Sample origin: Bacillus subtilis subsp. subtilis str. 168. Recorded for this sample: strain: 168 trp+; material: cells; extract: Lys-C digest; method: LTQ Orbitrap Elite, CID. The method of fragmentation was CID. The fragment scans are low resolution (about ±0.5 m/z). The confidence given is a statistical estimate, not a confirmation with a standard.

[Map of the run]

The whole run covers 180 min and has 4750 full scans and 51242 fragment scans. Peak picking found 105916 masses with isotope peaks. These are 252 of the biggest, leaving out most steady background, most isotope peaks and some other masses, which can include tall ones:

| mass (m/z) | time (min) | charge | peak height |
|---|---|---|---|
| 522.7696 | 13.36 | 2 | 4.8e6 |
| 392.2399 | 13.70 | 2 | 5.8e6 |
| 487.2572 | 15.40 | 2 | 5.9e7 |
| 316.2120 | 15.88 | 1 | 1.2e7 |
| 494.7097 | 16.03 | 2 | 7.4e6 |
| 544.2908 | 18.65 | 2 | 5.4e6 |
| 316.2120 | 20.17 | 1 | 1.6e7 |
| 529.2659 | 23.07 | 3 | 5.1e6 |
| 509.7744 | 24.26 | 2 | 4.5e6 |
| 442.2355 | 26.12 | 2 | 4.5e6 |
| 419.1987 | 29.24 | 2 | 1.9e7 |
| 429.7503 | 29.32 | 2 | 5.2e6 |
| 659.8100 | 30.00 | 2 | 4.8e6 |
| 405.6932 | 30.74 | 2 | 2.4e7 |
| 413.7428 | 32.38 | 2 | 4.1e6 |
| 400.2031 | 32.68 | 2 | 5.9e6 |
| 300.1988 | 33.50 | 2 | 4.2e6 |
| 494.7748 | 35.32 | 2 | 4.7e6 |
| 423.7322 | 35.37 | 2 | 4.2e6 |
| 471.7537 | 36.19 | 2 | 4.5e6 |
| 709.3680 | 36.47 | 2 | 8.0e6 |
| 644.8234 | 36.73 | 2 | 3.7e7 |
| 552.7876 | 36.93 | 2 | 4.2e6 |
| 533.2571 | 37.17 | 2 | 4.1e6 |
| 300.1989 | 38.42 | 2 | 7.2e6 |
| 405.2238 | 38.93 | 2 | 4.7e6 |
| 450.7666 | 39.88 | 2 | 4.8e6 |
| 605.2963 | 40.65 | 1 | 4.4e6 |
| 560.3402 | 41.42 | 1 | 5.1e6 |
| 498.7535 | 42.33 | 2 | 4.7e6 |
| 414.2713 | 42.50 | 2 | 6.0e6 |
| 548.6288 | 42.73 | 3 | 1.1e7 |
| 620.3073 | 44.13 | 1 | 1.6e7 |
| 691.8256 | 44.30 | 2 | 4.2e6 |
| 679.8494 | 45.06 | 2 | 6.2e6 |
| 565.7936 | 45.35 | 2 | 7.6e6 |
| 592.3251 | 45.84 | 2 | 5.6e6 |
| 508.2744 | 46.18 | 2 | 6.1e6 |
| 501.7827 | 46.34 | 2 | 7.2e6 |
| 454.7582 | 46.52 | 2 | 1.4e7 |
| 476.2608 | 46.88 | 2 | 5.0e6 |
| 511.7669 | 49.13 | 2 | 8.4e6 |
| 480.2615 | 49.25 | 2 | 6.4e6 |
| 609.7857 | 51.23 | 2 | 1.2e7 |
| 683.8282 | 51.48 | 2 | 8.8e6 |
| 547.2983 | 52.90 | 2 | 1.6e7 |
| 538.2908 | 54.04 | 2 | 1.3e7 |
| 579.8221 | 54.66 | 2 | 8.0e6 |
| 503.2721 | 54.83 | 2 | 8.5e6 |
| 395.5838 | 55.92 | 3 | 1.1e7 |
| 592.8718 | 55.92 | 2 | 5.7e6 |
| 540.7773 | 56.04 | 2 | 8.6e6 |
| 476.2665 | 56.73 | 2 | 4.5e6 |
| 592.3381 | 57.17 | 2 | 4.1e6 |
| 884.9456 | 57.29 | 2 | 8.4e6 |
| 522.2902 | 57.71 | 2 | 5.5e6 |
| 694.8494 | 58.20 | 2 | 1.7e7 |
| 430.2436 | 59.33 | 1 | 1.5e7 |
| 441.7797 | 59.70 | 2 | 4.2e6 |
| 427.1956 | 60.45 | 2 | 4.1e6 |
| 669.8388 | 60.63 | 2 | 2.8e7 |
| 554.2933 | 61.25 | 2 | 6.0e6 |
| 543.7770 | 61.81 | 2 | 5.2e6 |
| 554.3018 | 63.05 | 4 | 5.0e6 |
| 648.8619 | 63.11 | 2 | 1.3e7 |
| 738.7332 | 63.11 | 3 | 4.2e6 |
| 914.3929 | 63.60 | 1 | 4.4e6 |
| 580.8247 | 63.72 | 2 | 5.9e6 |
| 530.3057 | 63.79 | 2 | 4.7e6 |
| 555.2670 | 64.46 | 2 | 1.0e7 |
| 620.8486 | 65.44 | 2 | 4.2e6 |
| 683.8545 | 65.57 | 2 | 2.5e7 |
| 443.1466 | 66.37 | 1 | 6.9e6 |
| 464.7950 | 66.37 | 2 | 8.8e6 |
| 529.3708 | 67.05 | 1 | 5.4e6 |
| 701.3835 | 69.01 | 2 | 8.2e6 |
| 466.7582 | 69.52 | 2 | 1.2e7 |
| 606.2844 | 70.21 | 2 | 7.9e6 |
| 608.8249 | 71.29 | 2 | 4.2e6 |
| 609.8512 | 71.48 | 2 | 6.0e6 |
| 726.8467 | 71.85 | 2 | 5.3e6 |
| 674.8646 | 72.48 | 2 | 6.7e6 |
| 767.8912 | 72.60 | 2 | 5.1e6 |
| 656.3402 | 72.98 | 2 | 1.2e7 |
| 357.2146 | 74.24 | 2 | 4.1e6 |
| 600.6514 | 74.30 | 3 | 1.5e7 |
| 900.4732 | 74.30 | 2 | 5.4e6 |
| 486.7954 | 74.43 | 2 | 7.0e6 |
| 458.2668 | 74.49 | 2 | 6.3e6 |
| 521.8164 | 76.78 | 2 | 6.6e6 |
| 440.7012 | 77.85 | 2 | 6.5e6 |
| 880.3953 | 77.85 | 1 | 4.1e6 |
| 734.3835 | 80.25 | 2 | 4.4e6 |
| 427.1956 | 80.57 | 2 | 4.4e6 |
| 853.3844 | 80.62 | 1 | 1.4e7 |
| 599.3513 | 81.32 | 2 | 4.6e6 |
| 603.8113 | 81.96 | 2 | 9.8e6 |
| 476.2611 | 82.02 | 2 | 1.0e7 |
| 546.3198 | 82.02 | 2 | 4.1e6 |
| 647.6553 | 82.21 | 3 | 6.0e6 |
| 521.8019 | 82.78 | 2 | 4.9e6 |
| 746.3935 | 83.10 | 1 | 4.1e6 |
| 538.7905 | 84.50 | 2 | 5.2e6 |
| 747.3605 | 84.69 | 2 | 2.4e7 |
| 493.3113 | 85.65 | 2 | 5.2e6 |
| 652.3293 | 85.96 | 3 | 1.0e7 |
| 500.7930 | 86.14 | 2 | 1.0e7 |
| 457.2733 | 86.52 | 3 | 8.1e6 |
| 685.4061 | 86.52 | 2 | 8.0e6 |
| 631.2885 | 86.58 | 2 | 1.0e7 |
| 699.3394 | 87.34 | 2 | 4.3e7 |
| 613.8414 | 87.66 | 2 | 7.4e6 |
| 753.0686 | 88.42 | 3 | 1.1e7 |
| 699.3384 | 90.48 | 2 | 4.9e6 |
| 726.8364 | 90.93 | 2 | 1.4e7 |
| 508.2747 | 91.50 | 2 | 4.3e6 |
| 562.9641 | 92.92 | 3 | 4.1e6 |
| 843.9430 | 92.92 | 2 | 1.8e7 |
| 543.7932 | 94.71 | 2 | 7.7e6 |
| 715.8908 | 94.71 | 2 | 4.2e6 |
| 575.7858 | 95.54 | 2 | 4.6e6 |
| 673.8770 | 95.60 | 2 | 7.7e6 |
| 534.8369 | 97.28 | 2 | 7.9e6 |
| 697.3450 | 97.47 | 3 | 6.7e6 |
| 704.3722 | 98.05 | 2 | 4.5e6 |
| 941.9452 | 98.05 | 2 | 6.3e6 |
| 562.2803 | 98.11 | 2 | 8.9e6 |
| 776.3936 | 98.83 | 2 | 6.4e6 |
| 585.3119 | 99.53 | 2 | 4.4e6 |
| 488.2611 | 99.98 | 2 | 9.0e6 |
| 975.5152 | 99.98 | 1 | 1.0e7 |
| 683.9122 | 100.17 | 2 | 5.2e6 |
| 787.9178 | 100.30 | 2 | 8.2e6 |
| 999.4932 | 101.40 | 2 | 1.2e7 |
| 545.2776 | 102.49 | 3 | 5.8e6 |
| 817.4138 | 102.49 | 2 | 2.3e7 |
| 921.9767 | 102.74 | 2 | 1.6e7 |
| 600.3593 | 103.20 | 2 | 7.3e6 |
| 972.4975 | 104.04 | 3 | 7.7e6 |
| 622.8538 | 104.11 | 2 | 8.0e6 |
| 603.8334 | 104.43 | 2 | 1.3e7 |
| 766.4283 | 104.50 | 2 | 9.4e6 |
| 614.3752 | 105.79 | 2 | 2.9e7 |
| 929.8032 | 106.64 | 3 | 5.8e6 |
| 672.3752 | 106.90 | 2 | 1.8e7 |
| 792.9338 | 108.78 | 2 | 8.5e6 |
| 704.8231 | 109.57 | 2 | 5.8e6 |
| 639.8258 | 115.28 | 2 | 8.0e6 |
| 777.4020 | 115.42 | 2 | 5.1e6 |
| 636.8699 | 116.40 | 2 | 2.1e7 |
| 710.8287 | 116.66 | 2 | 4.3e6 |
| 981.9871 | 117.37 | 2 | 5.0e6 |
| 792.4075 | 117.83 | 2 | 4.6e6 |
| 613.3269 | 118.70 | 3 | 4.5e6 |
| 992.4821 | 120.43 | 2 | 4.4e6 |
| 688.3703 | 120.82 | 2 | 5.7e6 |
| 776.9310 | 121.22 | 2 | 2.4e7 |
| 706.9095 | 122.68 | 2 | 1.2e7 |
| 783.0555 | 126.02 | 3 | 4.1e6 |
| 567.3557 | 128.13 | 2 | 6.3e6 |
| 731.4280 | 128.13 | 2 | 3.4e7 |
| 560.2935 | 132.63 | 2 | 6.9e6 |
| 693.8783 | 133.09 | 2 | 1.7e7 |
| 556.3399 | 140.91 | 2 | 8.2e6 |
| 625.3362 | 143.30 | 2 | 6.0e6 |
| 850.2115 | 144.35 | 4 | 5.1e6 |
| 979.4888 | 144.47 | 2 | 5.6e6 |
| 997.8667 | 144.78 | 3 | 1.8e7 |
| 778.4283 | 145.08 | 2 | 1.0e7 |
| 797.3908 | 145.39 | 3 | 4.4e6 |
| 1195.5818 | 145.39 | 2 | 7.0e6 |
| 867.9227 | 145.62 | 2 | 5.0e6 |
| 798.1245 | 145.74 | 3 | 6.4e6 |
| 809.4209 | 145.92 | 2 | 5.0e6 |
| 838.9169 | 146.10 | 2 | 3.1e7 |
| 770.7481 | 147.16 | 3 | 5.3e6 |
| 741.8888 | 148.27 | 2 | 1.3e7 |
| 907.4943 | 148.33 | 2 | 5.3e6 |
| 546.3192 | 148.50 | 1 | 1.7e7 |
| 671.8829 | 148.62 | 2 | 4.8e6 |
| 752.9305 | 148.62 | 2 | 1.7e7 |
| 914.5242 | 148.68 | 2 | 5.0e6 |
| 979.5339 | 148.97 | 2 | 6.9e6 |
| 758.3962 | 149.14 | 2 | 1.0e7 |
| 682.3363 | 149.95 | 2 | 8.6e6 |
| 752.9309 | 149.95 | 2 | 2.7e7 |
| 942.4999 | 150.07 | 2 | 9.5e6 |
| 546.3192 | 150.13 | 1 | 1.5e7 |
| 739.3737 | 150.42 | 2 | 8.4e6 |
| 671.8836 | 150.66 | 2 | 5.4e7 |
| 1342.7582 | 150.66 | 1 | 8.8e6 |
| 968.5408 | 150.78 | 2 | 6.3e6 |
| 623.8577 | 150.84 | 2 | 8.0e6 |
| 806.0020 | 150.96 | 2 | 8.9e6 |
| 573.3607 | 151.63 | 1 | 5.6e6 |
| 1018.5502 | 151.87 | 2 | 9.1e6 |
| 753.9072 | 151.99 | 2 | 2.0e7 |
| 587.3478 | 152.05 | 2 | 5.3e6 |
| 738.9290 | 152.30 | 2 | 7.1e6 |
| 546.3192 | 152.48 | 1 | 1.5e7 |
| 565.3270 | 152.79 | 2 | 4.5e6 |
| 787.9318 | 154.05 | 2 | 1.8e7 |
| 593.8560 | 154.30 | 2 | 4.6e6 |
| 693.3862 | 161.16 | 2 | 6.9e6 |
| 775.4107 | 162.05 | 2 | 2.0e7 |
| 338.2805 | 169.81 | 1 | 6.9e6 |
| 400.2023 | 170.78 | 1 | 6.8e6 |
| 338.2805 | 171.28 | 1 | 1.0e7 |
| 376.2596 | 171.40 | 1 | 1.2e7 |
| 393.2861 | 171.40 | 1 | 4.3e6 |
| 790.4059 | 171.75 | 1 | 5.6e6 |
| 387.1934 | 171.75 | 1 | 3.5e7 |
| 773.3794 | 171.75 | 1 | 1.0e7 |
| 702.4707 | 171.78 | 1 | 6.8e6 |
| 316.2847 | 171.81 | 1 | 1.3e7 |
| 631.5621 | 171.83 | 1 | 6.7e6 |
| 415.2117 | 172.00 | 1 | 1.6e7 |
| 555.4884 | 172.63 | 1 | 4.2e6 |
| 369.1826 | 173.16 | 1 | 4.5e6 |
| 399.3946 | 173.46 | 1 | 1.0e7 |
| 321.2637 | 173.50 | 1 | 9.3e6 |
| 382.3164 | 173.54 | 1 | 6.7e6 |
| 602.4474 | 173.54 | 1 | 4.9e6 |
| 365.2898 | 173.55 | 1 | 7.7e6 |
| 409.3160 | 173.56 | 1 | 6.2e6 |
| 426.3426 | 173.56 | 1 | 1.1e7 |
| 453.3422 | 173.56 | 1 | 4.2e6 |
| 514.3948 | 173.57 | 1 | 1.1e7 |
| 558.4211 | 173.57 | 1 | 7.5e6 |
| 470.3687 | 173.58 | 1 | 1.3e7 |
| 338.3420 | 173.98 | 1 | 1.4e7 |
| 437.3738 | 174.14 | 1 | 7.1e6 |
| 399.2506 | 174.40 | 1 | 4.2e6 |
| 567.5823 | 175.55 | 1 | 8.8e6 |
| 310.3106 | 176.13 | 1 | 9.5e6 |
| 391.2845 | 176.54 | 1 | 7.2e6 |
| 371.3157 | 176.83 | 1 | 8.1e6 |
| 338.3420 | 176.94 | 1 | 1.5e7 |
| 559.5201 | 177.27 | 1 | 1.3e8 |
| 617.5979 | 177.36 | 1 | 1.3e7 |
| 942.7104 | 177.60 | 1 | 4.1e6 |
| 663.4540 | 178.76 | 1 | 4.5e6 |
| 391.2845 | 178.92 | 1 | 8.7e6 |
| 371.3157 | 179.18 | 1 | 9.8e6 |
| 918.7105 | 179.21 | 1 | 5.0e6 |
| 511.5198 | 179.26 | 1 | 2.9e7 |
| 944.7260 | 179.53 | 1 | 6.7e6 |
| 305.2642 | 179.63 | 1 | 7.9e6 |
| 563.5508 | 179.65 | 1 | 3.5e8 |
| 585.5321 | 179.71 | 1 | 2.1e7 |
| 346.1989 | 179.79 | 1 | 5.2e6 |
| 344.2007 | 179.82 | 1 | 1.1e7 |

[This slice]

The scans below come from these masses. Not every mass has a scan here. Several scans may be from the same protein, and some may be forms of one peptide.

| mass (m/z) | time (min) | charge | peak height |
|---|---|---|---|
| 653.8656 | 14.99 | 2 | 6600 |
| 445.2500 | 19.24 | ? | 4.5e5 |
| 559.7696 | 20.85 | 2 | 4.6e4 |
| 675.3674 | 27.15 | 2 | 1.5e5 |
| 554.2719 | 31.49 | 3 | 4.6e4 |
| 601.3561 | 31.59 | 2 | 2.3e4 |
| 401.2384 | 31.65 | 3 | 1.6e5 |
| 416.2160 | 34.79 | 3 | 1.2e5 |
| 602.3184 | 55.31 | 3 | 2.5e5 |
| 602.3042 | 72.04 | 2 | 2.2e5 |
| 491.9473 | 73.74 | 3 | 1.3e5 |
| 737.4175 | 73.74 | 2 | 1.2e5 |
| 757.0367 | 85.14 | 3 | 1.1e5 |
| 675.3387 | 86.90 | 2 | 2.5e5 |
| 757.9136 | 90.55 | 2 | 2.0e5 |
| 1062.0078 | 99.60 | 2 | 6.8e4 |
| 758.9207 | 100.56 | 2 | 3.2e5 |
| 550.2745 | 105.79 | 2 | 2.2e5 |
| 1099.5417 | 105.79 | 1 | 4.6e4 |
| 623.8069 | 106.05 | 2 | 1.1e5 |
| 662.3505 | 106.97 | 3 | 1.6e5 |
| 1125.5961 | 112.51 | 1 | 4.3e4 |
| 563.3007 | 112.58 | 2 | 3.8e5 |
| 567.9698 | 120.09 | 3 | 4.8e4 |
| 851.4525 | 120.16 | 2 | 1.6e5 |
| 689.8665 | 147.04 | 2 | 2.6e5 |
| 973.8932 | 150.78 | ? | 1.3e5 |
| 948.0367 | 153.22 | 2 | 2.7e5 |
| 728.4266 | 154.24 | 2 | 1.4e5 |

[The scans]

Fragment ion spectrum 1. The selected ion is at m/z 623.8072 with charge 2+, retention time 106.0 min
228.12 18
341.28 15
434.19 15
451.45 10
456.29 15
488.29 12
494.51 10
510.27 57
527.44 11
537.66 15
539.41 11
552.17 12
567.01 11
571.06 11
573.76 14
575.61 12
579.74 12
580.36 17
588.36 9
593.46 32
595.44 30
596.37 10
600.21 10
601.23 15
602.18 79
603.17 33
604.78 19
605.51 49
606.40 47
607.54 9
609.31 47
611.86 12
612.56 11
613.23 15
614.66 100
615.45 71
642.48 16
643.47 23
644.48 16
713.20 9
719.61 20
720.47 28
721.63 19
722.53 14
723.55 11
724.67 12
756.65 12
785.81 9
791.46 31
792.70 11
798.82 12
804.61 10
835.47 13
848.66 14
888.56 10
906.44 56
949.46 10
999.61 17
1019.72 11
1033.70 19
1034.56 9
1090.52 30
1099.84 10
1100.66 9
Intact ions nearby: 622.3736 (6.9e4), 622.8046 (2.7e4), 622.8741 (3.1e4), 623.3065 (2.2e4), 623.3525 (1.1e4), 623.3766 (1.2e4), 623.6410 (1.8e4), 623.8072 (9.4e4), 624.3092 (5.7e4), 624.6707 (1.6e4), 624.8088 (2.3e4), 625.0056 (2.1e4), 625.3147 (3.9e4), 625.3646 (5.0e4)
Ion assignments:
mz,ion
228.12,b2
341.28,b3
434.19,y3
456.29,b4
510.27,y9²⁺
527.44,b5
588.36,y5-NH3
605.51,y5
614.66,precursor-H2O²⁺
642.48,b6
720.47,y6
791.46,y7
906.44,y8
999.61,b9
1019.72,y9
1090.52,y10
Potential peptides:
- (+43.01)-IALDADGNWTK: 85%
- something else: 15%
Source protein: Glycine--tRNA ligase beta subunit (glyS, P54381)

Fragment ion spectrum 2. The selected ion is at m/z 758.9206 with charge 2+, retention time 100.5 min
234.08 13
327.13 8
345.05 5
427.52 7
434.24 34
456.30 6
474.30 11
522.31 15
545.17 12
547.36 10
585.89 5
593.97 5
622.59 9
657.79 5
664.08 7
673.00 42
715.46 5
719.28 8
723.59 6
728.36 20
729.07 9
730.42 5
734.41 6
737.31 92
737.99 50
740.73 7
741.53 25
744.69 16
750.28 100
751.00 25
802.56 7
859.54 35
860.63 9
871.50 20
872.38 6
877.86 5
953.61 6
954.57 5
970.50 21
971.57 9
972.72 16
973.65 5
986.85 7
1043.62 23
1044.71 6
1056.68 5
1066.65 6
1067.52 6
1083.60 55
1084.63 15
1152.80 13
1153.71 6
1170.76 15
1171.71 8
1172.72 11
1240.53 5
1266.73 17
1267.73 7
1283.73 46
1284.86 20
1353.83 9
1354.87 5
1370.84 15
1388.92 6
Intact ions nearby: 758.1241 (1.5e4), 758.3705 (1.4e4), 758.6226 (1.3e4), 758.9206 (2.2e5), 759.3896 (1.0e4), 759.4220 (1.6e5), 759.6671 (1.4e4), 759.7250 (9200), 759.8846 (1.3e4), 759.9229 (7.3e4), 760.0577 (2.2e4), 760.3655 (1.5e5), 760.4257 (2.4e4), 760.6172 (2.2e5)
Ion assignments:
mz,ion
234.08,y2
327.13,b3-H2O
345.05,b3
434.24,y4
456.30,b4-H2O
474.30,b4
522.31,y10²⁺
545.17,b5
547.36,y5
622.59,y12²⁺
673.00,y13²⁺
715.46,b7
750.28,precursor-H2O²⁺
802.56,y7
859.54,y8
860.63,y8 iso1
871.50,b8
872.38,b8 iso1
953.61,b9-NH3
970.50,b9
971.57,b9 iso1
972.72,y9
973.65,y9 iso1
1043.62,y10
1044.71,y10 iso1
1066.65,b10-NH3
1083.60,b10
1084.63,b10 iso1
1152.80,b11-H2O
1170.76,b11
1171.71,b11 iso1
1172.72,y11
1266.73,b12-NH3
1267.73,b12-NH3 iso1
1283.73,b12
1284.86,b12 iso1
1353.83,b13-NH3
1354.87,b13-NH3 iso1
1370.84,b13
Potential peptides:
- (+43.01)-ETAEALGRVISISK: 90%
Source protein: Glycine--tRNA ligase beta subunit (glyS, P54381)

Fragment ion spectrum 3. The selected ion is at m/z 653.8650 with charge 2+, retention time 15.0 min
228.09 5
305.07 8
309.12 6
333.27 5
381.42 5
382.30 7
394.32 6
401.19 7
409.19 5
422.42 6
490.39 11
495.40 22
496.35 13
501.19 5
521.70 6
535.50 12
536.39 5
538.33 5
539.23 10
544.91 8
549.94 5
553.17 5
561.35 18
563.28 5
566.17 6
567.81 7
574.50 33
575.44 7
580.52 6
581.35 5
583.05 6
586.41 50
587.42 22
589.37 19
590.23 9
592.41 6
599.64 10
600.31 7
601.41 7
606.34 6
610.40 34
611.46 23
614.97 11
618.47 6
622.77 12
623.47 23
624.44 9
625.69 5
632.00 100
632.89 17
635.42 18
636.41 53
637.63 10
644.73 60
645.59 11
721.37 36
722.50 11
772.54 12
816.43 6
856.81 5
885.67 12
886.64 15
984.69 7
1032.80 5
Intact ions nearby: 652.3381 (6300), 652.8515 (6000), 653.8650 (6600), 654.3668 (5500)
Ion assignments:
mz,ion
394.32,a4
422.42,b4
535.50,b5
536.39,b5 iso1
561.35,y10²⁺
586.41,y5
587.42,y5 iso1
589.37,b6-NH3
590.23,b6-NH3 iso1
606.34,b6
644.73,precursor-H2O²⁺
721.37,b7
722.50,b7 iso1
772.54,y7
885.67,y8
984.69,y9
Potential peptides:
- GQHVIADPSVRK: 99%
Source protein: Glycine--tRNA ligase beta subunit (glyS, P54381)

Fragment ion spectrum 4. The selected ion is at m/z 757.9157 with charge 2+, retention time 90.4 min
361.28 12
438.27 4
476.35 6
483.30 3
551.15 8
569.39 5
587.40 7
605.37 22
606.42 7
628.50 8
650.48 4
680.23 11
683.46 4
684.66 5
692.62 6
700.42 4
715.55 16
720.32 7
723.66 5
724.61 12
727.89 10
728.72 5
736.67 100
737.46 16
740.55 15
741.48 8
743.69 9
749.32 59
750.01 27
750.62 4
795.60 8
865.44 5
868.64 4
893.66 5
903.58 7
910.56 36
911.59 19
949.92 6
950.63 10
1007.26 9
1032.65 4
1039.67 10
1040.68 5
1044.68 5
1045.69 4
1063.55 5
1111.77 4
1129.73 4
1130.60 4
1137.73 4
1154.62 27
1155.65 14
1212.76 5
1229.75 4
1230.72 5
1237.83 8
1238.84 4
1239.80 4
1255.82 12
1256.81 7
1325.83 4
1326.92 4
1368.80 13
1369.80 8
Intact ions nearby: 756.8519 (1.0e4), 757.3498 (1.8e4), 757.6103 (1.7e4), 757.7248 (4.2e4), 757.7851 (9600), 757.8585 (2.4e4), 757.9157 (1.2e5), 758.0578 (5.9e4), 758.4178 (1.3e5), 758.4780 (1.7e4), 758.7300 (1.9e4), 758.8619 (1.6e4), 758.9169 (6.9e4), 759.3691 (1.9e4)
Ion assignments:
mz,ion
361.28,y3
476.35,y4
483.30,b4
587.40,y5-H2O
605.37,y5
606.42,y5 iso1
628.50,b11²⁺
680.23,y12²⁺
720.32,y6
724.61,b6
749.32,precursor-H2O²⁺
795.60,b7
893.66,b8-NH3
910.56,b8
911.59,b8 iso1
1032.65,y9
1039.67,b9
1040.68,b9 iso1
1137.73,b10-NH3
1154.62,b10
1155.65,b10 iso1
1255.82,b11
1256.81,b11 iso1
1368.80,b12
1369.80,b12 iso1
Potential peptides:
- (+43.01)-LAVRLQADEDTLK: 85%
- something else: 15%
Source protein: Glycine--tRNA ligase beta subunit (glyS, P54381)

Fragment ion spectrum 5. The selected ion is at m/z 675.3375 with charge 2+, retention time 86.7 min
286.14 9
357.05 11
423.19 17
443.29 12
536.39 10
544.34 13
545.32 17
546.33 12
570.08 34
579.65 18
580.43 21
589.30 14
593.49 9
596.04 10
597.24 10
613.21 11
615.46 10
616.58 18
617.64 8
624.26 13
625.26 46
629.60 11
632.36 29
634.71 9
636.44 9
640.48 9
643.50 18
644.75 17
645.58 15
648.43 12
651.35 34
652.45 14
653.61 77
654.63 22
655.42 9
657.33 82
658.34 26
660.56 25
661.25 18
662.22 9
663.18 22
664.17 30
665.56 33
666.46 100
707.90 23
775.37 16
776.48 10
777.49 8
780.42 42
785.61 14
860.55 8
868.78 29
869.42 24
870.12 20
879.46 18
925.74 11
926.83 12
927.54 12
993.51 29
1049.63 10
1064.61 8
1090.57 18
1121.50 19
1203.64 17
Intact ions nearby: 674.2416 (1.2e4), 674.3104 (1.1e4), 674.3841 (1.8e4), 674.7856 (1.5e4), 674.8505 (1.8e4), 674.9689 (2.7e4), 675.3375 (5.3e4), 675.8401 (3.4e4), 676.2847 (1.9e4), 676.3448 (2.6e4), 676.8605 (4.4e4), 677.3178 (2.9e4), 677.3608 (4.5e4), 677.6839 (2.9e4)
Ion assignments:
mz,ion
286.14,b3
357.05,b4
423.19,y3
536.39,y4
625.26,y11²⁺
651.35,y5
652.45,y5 iso1
666.46,precursor-H2O²⁺
780.42,y6
879.46,y7
927.54,b9
993.51,y8
1064.61,y9
1090.57,b10
1121.50,y10
1203.64,b11
Potential peptides:
- (+43.01)-GQGANVEDLYIK: 90%
Source protein: Glycine--tRNA ligase beta subunit (glyS, P54381)

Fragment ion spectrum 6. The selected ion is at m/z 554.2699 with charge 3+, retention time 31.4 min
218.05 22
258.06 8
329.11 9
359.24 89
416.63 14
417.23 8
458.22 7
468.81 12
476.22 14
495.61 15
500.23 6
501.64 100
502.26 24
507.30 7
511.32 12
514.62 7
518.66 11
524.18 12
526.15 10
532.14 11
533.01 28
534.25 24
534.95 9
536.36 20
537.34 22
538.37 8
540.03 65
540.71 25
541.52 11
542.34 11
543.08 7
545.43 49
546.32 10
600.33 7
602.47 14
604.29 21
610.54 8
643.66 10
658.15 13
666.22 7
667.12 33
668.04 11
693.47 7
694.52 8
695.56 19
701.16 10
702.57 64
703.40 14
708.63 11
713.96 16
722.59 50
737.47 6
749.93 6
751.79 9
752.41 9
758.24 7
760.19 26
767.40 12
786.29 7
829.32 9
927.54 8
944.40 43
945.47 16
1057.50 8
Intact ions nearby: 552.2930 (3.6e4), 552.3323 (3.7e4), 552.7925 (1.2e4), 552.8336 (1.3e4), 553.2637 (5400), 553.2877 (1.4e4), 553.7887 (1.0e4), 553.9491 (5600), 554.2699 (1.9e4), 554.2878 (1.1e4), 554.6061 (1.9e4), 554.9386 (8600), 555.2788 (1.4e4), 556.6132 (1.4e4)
Ion assignments:
mz,ion
218.05,y2
258.06,b2
329.11,b3
359.24,y9³⁺ or y6²⁺
416.63,y7²⁺
468.81,y12³⁺
476.22,y4
501.64,y13³⁺
602.47,y10²⁺
604.29,y5
667.12,y11²⁺
693.47,y12-H2O²⁺
702.57,y12²⁺
722.59,b12²⁺
751.79,y13²⁺
829.32,b7
944.40,b8
945.47,b8 iso1
1057.50,b9
Potential peptides:
- (+43.01)-DVAEKQDDIKEEAK: 85%
- something else: 15%
Source protein: Glycine--tRNA ligase beta subunit (glyS, P54381)

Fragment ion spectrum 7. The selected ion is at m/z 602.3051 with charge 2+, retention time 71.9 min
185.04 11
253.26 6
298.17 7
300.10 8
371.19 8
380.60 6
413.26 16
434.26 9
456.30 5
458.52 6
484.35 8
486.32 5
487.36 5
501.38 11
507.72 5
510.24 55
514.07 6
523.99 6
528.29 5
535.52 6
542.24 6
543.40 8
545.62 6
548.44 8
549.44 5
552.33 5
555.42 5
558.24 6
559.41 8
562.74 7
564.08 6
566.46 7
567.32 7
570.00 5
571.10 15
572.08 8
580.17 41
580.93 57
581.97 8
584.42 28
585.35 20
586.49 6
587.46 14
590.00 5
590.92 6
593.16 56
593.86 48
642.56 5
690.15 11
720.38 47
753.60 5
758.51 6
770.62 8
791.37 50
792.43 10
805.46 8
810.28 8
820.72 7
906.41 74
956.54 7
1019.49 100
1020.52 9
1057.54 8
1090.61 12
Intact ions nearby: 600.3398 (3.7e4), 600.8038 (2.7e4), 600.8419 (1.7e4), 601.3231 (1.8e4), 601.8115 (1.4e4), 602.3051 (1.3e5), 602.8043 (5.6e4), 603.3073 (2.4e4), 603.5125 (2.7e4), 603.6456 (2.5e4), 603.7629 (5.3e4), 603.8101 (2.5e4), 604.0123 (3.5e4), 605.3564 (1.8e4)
Relative to scan 1, this peptide measures about 43.00 Da lighter. Recurring here: that scan's y3, y6, y7, y8, y9, y9²⁺ and y10. Moved by the same mass: scan 1's b2 to 185.04, b3 to 298.17, b4 to 413.26, b5 to 484.35, b9 to 956.54.
Ion assignments:
mz,ion
185.04,b2
298.17,b3
413.26,b4
434.26,y3
456.30,a5
484.35,b5
501.38,y9-H2O²⁺
510.24,y9²⁺
548.44,y4
593.16,precursor-H2O²⁺
720.38,y6
791.37,y7
792.43,y7 iso1
906.41,y8
956.54,b9
1019.49,y9
1020.52,y9 iso1
1057.54,b10
1090.61,y10
Potential peptides:
- IALDADGNWTK: 99%
Source protein: Glycine--tRNA ligase beta subunit (glyS, P54381)

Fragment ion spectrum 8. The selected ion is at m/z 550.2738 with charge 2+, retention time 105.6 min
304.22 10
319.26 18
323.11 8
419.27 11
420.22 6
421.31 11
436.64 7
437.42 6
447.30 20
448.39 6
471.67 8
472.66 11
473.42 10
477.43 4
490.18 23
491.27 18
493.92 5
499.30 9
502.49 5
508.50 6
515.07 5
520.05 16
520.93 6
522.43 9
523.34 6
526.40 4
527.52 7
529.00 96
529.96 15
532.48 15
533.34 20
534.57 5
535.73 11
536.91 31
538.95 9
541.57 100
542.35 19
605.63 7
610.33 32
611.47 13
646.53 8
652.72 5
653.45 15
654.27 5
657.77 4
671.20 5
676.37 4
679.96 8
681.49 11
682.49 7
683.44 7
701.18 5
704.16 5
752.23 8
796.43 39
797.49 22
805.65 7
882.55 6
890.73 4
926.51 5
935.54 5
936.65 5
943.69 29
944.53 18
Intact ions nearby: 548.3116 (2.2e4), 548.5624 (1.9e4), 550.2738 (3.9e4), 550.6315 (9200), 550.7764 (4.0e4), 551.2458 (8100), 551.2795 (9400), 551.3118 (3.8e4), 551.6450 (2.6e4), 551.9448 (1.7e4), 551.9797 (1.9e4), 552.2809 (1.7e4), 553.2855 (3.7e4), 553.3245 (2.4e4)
Ion assignments:
mz,ion
304.22,b2
319.26,y3
419.27,b3
447.30,y4
448.39,y4 iso1
490.18,b4
541.57,precursor-H2O²⁺
610.33,y5
611.47,y5 iso1
653.45,b5
654.27,b5 iso1
681.49,y6
796.43,y7
797.49,y7 iso1
882.55,b7
926.51,y8-NH3
935.54,b8-H2O
Potential peptides:
- (+43.01)-LFDAYQTAK: 85%
- something else: 15%
Source protein: Glycine--tRNA ligase beta subunit (glyS, P54381)

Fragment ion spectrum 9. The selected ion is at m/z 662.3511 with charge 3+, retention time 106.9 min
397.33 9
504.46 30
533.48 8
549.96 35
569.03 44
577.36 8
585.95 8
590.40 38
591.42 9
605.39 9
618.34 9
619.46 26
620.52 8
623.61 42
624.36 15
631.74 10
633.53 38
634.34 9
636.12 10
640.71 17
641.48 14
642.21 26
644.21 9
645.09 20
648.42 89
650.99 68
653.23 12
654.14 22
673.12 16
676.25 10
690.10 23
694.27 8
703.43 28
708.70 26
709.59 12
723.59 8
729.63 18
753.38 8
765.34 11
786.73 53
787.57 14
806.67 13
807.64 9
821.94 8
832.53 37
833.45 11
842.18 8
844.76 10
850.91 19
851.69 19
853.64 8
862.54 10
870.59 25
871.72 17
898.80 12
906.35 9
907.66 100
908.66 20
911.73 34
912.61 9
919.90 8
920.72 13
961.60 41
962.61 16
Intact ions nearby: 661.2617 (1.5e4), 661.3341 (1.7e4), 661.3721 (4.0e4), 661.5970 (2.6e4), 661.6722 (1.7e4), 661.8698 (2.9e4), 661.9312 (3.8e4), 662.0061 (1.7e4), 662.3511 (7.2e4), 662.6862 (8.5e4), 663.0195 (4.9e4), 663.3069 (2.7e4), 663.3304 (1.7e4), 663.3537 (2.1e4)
Ion assignments:
mz,ion
397.33,b3-NH3
533.48,y5
549.96,y10²⁺
577.36,b9²⁺
590.40,y6
591.42,y6 iso1
623.61,y11²⁺
642.21,b10²⁺
673.12,y12²⁺
703.43,y7
723.59,b6-NH3
729.63,y13²⁺
786.73,y14²⁺
832.53,y8
833.45,y8 iso1
842.18,y15-H2O²⁺
850.91,y15²⁺
862.54,b15²⁺
870.59,b7-NH3
871.72,b7-NH3 iso1
907.66,y16²⁺
919.90,b16²⁺
961.60,y9
962.61,y9 iso1
Potential peptides:
- K(+43.01)LENIVFHEELGSLADK: 60%
- (+43.01)-KLENIVFHEELGSLADK: 30%
These differ only in where the modification sits.
Source protein: Glycine--tRNA ligase beta subunit (glyS, P54381)

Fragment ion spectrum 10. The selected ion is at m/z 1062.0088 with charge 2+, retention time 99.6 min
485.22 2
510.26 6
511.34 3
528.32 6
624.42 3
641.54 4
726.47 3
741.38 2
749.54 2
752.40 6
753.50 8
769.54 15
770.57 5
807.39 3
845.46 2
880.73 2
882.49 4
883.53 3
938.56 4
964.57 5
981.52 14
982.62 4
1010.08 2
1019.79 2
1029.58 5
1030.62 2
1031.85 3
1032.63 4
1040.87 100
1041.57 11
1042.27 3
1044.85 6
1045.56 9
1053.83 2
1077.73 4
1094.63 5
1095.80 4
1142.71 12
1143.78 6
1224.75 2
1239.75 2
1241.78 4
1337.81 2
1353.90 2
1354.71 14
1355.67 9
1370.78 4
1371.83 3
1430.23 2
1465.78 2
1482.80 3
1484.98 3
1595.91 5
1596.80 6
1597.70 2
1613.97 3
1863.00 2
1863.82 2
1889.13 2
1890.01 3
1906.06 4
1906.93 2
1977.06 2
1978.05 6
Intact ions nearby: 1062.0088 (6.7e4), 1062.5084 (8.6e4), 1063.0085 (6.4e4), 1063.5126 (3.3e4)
Ion assignments:
mz,ion
528.32,b5
624.42,b6-NH3
641.54,b6
752.40,b7-NH3
753.50,y6
769.54,b7
770.57,b7 iso1
882.49,y7
883.53,y7 iso1
964.57,b9-NH3
981.52,b9
982.62,b9 iso1
1029.58,y8
1030.62,y8 iso1
1077.73,b10-NH3
1094.63,b10
1095.80,b10 iso1
1142.71,y9
1143.78,y9 iso1
1224.75,b11-NH3
1239.75,y10-H2O
1241.78,b11
1354.71,y11
1355.67,y11 iso1
1370.78,b12
1371.83,b12 iso1
1465.78,y12-NH3
1482.80,y12
1596.80,b14-NH3
1597.70,b14-NH3 iso1
1613.97,b14
1977.06,b17
Potential peptides:
- (+43.01)-GVRGDIQPDLFENEYEAK: 80%
- something else: 20%
Source protein: Glycine--tRNA ligase beta subunit (glyS, P54381), if the peptide is right

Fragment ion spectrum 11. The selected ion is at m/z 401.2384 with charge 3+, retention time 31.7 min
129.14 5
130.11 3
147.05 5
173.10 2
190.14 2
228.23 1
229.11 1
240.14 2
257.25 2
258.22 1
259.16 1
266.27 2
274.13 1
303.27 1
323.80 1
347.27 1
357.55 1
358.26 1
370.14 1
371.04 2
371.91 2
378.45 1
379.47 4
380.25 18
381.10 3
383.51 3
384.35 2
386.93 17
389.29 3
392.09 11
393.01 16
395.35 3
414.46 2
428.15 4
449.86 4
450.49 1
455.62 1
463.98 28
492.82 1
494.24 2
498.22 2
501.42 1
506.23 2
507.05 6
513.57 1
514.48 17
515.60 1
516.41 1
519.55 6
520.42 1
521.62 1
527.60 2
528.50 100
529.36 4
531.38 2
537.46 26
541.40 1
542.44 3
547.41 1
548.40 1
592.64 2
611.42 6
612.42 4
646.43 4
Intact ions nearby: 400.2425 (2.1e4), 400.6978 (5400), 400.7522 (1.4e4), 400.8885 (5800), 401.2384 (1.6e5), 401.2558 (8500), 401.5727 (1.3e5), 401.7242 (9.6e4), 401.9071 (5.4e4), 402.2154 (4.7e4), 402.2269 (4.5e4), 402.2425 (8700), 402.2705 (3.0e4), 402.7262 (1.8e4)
Ion assignments:
mz,ion
129.14,y1-H2O
147.05,y1
371.91,b6²⁺
395.35,precursor-H2O³⁺
463.98,b8²⁺
528.50,b9²⁺
537.46,b4-NH3
Potential peptides:
- (+43.01)-VRRVTSIAEK: 85%
- something else: 15%
Source protein: Glycine--tRNA ligase beta subunit (glyS, P54381)

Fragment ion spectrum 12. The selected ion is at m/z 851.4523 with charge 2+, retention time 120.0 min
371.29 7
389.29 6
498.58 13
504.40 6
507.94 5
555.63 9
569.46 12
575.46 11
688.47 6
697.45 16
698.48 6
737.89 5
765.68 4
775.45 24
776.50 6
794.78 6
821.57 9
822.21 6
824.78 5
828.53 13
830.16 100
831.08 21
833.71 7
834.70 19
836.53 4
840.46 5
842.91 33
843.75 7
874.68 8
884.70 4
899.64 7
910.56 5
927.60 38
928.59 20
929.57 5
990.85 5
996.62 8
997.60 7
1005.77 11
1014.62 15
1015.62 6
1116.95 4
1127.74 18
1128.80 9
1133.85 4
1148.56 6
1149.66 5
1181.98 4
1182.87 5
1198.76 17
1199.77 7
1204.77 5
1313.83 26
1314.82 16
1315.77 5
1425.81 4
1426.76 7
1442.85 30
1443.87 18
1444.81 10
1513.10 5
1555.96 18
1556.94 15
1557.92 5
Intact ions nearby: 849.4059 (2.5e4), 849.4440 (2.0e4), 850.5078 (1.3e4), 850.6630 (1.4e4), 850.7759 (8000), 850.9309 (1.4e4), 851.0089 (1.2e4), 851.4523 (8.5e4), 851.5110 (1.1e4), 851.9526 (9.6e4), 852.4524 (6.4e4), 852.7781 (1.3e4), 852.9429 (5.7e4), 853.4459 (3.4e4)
Ion assignments:
mz,ion
371.29,y3-H2O
389.29,y3
498.58,b4
504.40,y4
507.94,b9²⁺
569.46,b5
575.46,y5
688.47,y6
697.45,b6
698.48,b6 iso1
775.45,y7
776.50,y7 iso1
794.78,y14²⁺
828.53,b7
842.91,precursor-H2O²⁺
874.68,y8
899.64,a8
910.56,b8-NH3
927.60,b8
928.59,b8 iso1
996.62,b9-H2O
1005.77,y9
1014.62,b9
1015.62,b9 iso1
1127.74,b10
1128.80,b10 iso1
1133.85,y10
1198.76,b11
1199.77,b11 iso1
1204.77,y11
1313.83,b12
1314.82,b12 iso1
1425.81,b13-NH3
1442.85,b13
1443.87,b13 iso1
1555.96,b14
1556.94,b14 iso1
Potential peptides:
- (+43.01)-ANRLAQMVSLADEIK: 85%
- something else: 15%
Source protein: Glycine--tRNA ligase beta subunit (glyS, P54381)

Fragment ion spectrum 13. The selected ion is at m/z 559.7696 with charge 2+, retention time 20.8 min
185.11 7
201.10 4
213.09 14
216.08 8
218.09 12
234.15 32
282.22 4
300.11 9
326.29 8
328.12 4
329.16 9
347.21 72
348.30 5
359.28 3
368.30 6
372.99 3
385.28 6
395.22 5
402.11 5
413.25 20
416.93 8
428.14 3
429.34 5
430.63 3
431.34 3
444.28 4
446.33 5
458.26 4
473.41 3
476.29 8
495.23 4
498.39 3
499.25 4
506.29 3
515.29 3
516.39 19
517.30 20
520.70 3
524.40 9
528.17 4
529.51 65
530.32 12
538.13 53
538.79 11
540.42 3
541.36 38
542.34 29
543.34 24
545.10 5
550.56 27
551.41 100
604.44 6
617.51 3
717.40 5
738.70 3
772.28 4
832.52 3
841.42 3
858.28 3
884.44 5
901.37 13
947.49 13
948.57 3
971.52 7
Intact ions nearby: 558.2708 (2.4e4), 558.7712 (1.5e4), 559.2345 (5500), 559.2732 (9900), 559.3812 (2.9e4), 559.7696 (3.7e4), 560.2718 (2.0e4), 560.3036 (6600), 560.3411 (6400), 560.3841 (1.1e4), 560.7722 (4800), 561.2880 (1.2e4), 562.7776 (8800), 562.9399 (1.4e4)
Relative to scan 6, this peptide measures about 542.26 Da lighter. Shared peaks include that scan's y2, y4 and y5. Moved by the same mass: that scan's b8 to 402.11 (b3 here), b9 to 515.29 (b4 here).
Ion assignments:
mz,ion
201.10,y2-NH3
218.09,y2
329.16,y3-H2O
347.21,y3
359.28,y6²⁺
402.11,b3
458.26,y4-H2O
476.29,y4
515.29,b4
550.56,precursor-H2O²⁺
604.44,y5
717.40,y6
772.28,b6
832.52,y7
884.44,b7-NH3
901.37,b7
947.49,y8
948.57,y8 iso1
Potential peptides:
- (+43.01)-QDDIKEEAK: 85%
- something else: 15%
Source protein: Glycine--tRNA ligase beta subunit (glyS, P54381)

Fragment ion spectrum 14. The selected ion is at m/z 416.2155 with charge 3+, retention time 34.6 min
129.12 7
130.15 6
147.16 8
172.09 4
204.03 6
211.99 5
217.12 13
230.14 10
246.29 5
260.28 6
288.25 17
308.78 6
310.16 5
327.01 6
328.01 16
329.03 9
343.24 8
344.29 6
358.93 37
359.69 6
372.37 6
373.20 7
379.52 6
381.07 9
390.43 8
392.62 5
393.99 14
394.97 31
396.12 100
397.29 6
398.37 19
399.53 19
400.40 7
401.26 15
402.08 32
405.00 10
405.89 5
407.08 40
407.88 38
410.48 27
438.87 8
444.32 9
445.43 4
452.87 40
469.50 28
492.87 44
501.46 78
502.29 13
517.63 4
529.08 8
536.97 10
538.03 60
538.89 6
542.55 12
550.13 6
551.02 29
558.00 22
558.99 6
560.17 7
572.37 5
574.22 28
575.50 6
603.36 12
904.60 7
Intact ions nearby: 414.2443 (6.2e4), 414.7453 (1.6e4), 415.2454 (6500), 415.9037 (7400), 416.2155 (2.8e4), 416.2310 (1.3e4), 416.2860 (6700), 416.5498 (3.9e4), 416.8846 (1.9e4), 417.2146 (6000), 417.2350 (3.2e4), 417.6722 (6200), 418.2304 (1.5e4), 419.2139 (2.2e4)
Ion assignments:
mz,ion
129.12,y1-H2O
147.16,y1
172.09,y3²⁺
310.16,b2
343.24,y3
358.93,y8³⁺
410.48,precursor-H2O³⁺
452.87,b6²⁺
469.50,y7²⁺
501.46,b7²⁺
538.03,y8²⁺
551.02,b8²⁺
904.60,b6
Potential peptides:
- (+43.01)-EHQRYFPVK: 50%
- something else: 50%
Source protein: Glycine--tRNA ligase beta subunit (glyS, P54381), if the peptide is right

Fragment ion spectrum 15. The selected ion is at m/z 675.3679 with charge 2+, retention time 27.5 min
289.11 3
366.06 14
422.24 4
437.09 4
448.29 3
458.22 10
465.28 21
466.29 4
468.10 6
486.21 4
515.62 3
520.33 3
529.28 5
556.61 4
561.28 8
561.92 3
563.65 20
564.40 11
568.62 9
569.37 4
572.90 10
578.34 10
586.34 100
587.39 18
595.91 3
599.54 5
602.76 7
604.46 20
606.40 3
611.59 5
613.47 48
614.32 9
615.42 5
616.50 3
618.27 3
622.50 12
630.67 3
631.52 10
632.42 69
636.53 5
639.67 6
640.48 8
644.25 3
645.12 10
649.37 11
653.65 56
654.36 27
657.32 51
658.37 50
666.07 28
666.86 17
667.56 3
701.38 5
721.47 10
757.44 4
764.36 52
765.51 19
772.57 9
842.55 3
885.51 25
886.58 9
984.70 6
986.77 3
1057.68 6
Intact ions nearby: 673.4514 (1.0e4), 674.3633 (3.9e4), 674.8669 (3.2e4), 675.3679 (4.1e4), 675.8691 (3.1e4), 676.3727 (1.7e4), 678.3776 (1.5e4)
Relative to scan 3, the neutral mass is about 43.01 Da heavier. Recurring here: scan 3's y5, y7, y8 and y9. Moved by the same mass: that scan's b4 to 465.28, b5 to 578.34, b6 to 649.37, b7 to 764.36.
Ion assignments:
mz,ion
366.06,b3
448.29,b4-NH3
465.28,b4
466.29,b4 iso1
561.28,b5-NH3
569.37,y5-NH3
578.34,b5
586.34,y5
587.39,y5 iso1
649.37,b6
701.38,y6
764.36,b7
765.51,b7 iso1
772.57,y7
885.51,y8
886.58,y8 iso1
984.70,y9
Potential peptides:
- (+43.01)-GQHVIADPSVRK: 85%
- something else: 15%
Source protein: Glycine--tRNA ligase beta subunit (glyS, P54381)

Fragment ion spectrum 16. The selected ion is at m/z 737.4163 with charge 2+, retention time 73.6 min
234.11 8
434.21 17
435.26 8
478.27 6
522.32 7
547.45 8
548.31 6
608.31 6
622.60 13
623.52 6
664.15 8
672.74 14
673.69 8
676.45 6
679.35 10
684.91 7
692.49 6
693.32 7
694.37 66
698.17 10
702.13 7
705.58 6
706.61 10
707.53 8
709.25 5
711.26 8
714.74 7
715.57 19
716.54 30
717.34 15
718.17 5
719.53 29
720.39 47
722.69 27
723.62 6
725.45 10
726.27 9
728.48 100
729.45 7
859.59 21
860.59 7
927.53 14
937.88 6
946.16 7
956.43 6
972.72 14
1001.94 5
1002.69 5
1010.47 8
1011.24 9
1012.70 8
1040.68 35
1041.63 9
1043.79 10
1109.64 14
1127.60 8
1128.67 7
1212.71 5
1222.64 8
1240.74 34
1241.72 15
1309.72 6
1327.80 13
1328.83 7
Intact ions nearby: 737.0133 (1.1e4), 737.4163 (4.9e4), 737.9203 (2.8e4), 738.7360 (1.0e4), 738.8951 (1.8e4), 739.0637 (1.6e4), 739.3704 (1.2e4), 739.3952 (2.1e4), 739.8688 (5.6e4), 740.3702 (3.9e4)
Compared with scan 2, the neutral mass is about 43.01 Da lighter. Recurring here: that scan's y2, y4, y5, y8, y9, y10, y10²⁺ and y12²⁺. Shifted by that mass: that scan's b9 to 927.53, b10 to 1040.68, b11 to 1127.60, b12 to 1240.74, b13 to 1327.80.
Ion assignments:
mz,ion
234.11,y2
434.21,y4
522.32,y10²⁺
547.45,y5
622.60,y12²⁺
728.48,precursor-H2O²⁺
859.59,y8
860.59,y8 iso1
927.53,b9
972.72,y9
1012.70,a10
1040.68,b10
1041.63,b10 iso1
1043.79,y10
1109.64,b11-H2O
1127.60,b11
1128.67,b11 iso1
1212.71,a12
1240.74,b12
1241.72,b12 iso1
1309.72,b13-H2O
1327.80,b13
1328.83,b13 iso1
Potential peptides:
- ETAEALGRVISISK: 99%
Source protein: Glycine--tRNA ligase beta subunit (glyS, P54381)

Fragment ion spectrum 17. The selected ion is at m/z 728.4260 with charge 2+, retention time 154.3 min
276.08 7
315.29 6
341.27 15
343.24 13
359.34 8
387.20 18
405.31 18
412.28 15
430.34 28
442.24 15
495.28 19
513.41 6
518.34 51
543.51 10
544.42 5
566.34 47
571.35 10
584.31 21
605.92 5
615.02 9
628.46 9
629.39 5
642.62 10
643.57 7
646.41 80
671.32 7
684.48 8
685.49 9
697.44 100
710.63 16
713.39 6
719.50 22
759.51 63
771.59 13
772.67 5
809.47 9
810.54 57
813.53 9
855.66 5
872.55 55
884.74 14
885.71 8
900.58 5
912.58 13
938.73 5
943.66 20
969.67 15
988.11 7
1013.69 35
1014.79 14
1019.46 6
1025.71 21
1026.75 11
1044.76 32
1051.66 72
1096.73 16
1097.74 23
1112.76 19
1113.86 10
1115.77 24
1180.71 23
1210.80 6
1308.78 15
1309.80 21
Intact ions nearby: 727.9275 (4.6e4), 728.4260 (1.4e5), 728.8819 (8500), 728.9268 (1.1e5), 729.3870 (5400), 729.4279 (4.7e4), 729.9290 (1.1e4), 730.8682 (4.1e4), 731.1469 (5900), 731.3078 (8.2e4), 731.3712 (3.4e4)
Ion assignments:
mz,ion
276.08,y2
341.27,b3
387.20,y3-H2O
405.31,y3
412.28,b4
495.28,b5-H2O
513.41,b5
518.34,y4
566.34,b6-H2O
584.31,b6
605.92,y11-H2O²⁺
615.02,y11²⁺
628.46,y5-H2O
646.41,y5
671.32,y12²⁺
697.44,b7
719.50,precursor-H2O²⁺
759.51,y6
810.54,b8
855.66,y7-NH3
872.55,y7
938.73,b9
943.66,y8
1044.76,y9
1051.66,b10
1115.77,y10
1180.71,b11
1210.80,y11-H2O
1309.80,b12
Potential peptides:
- (+43.01)-ALIATAILQLEEK: 90%
Source protein: Penicillin-binding endopeptidase X (pbpX, A0A0D1L2Z8)

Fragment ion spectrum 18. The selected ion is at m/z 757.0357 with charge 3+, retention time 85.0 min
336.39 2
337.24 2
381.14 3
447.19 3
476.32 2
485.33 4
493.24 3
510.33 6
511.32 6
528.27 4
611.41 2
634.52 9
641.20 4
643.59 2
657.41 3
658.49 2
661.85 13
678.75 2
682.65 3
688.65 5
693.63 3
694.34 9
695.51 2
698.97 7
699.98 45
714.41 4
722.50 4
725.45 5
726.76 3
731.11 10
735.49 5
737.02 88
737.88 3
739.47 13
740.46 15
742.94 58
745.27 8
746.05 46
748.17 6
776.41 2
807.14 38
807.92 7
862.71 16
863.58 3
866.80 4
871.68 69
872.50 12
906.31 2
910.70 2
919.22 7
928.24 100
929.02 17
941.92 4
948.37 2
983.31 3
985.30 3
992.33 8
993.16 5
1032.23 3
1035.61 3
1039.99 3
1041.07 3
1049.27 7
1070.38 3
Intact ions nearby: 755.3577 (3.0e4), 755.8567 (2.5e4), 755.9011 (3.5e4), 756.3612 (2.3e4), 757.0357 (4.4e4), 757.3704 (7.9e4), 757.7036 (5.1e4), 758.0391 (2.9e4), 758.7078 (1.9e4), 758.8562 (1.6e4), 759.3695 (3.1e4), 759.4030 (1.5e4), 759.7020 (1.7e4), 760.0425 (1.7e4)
Ion assignments:
mz,ion
528.27,b4
634.52,y11²⁺
657.41,b5
661.85,y17³⁺
698.97,y12²⁺
699.98,y18³⁺
776.41,y7
807.14,y14²⁺
862.71,y15-H2O²⁺ or y15-NH3²⁺
871.68,y15²⁺
928.24,y16²⁺
992.33,y17²⁺
1049.27,y18²⁺
Potential peptides:
- (+43.01)-ENKLESEENTFERSLTTAK: 70%
- ENK(+43.01)LESEENTFERSLTTAK: 15%
- something else: 15%
These differ only in where the modification sits.
Source protein: scyllo-inositol 2-dehydrogenase (NADP(+)) IolU (iolU, O05265)

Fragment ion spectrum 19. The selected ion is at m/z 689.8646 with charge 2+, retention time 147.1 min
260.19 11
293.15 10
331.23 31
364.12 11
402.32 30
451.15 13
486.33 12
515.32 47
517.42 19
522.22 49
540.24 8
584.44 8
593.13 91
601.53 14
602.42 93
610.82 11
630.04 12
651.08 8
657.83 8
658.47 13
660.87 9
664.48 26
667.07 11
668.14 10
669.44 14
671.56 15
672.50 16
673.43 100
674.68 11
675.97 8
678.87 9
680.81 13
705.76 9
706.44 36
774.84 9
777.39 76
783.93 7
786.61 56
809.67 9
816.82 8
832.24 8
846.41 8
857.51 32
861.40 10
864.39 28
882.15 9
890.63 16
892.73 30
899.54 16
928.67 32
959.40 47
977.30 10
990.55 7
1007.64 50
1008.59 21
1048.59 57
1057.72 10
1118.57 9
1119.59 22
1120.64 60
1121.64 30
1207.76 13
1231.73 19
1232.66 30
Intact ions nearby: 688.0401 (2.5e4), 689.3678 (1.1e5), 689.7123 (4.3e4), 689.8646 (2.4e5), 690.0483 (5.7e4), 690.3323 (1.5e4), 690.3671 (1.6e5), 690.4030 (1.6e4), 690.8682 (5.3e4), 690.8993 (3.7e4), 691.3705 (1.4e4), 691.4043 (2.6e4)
Ion assignments:
mz,ion
260.19,y2
331.23,y3
402.32,y4
451.15,b3
515.32,y5
522.22,b4
584.44,y6-H2O
593.13,b5
602.42,y6
610.82,y12²⁺
673.43,y7
680.81,precursor-H2O²⁺
706.44,b6
777.39,b7
786.61,y8
846.41,b8-H2O
857.51,y9
864.39,b8
928.67,y10
1048.59,b10
1057.72,y11
1119.59,b11
1232.66,b12
Potential peptides:
- (+43.01)-DYEAALASLAALK: 90%
Source protein: Glycine--tRNA ligase beta subunit (glyS, P54381)

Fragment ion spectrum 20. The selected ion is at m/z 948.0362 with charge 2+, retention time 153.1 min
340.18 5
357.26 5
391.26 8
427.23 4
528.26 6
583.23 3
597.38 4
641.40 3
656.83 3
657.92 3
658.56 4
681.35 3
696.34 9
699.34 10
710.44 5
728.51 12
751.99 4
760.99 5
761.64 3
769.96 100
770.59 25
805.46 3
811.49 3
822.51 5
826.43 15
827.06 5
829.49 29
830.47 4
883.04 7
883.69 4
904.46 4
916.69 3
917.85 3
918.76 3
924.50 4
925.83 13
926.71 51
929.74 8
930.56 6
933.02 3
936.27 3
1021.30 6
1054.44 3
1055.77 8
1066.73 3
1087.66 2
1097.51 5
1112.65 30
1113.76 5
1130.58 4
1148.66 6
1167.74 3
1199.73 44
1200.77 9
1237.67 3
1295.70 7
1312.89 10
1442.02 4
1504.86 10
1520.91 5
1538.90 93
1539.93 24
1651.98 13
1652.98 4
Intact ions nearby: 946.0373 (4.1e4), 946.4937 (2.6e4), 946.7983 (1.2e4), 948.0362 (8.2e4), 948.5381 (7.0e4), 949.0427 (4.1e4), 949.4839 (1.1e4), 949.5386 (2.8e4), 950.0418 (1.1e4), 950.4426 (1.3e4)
Ion assignments:
mz,ion
340.18,b3-NH3
357.26,b3
391.26,y3
583.23,b5
641.40,y5
656.83,y12²⁺
696.34,b6
710.44,y6-H2O
728.51,y6
769.96,y14²⁺
811.49,y7-H2O
822.51,b8-H2O
826.43,y15²⁺ or b15²⁺
829.49,y7
830.47,y7 iso1
883.04,y16²⁺
924.50,y8-H2O
1055.77,y9
1066.73,b10
1112.65,y10
1113.76,y10 iso1
1167.74,b11
1199.73,y11
1200.77,y11 iso1
1295.70,y12-NH3
1312.89,y12
1504.86,b14
1520.91,y14-H2O
1538.90,y14
1539.93,y14 iso1
1651.98,y15 or b15
Potential peptides:
- (+43.01)-SLLPELSGLITSLHFPK: 80%
- something else: 20%
Source protein: Glycine--tRNA ligase beta subunit (glyS, P54381), if the peptide is right

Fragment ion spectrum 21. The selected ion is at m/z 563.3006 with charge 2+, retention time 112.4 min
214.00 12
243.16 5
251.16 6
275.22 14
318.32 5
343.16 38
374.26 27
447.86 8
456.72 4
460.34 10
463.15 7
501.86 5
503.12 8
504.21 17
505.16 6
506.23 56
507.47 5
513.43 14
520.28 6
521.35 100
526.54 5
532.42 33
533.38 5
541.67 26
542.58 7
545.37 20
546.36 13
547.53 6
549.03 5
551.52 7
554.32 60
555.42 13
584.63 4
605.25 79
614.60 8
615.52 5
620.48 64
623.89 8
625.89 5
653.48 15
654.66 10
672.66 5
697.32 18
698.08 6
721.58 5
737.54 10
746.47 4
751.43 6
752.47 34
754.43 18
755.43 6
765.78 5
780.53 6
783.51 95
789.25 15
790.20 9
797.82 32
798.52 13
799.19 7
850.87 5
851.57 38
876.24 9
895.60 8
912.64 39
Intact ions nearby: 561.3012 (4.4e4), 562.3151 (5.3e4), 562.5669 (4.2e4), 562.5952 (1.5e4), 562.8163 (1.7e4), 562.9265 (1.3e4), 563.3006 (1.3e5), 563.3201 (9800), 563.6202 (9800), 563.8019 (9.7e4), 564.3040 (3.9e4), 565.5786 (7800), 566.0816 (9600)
Ion assignments:
mz,ion
275.22,y2
343.16,b3
374.26,y3
506.23,b4
513.43,y8²⁺
521.35,y4
554.32,precursor-H2O²⁺
605.25,b5
620.48,y5
752.47,b6
783.51,y6
851.57,b7
912.64,y7
Potential peptides:
- (+43.01)-GIEYVFVQK: 90%
Source protein: Glycine--tRNA ligase beta subunit (glyS, P54381)

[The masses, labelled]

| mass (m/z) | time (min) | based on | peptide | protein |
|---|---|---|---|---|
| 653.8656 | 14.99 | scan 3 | GQHVIADPSVRK | glyS |
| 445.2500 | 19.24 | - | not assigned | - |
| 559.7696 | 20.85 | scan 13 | (+43.01)-QDDIKEEAK | glyS |
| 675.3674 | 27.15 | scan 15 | (+43.01)-GQHVIADPSVRK | glyS |
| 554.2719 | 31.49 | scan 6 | (+43.01)-DVAEKQDDIKEEAK | glyS |
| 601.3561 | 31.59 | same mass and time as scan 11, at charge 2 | (+43.01)-VRRVTSIAEK | glyS |
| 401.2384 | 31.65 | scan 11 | (+43.01)-VRRVTSIAEK | glyS |
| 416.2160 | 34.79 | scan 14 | (+43.01)-EHQRYFPVK (uncertain) | glyS, if the peptide is right |
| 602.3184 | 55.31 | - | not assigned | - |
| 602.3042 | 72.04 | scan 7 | IALDADGNWTK | glyS |
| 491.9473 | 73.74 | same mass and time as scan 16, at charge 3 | ETAEALGRVISISK | glyS |
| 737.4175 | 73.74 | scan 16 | ETAEALGRVISISK | glyS |
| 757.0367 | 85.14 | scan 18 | (+43.01)-ENKLESEENTFERSLTTAK (site uncertain) | iolU |
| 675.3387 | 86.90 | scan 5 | (+43.01)-GQGANVEDLYIK | glyS |
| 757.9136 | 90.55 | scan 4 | (+43.01)-LAVRLQADEDTLK | glyS |
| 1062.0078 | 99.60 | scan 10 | (+43.01)-GVRGDIQPDLFENEYEAK (uncertain) | glyS, if the peptide is right |
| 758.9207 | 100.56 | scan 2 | (+43.01)-ETAEALGRVISISK | glyS |
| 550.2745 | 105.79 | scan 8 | (+43.01)-LFDAYQTAK | glyS |
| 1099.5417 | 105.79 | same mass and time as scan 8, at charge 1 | (+43.01)-LFDAYQTAK | glyS |
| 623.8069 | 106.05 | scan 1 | (+43.01)-IALDADGNWTK | glyS |
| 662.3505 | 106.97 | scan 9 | K(+43.01)LENIVFHEELGSLADK (site uncertain) | glyS |
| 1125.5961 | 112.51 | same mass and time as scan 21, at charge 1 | (+43.01)-GIEYVFVQK | glyS |
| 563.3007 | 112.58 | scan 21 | (+43.01)-GIEYVFVQK | glyS |
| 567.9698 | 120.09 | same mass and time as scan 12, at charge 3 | (+43.01)-ANRLAQMVSLADEIK | glyS |
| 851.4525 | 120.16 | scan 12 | (+43.01)-ANRLAQMVSLADEIK | glyS |
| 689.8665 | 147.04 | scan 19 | (+43.01)-DYEAALASLAALK | glyS |
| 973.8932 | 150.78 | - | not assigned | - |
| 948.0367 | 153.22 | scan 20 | (+43.01)-SLLPELSGLITSLHFPK (uncertain) | glyS, if the peptide is right |
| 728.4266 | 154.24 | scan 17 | (+43.01)-ALIATAILQLEEK | pbpX |

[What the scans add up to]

- Scans 1, 2, 3, 4, 5, 6, 7, 8, 9, 11, 12, 13, 15, 16, 19 and 21: 13 peptides of Glycine--tRNA ligase beta subunit (glyS, P54381). These scans cover residues 60-73, 79-89, 97-108, 112-120, 209-220, 345-384, 569-582, 602-610, 621-633 and 654-668 of its 679 residues. Scans 10, 14 and 20 may belong here too.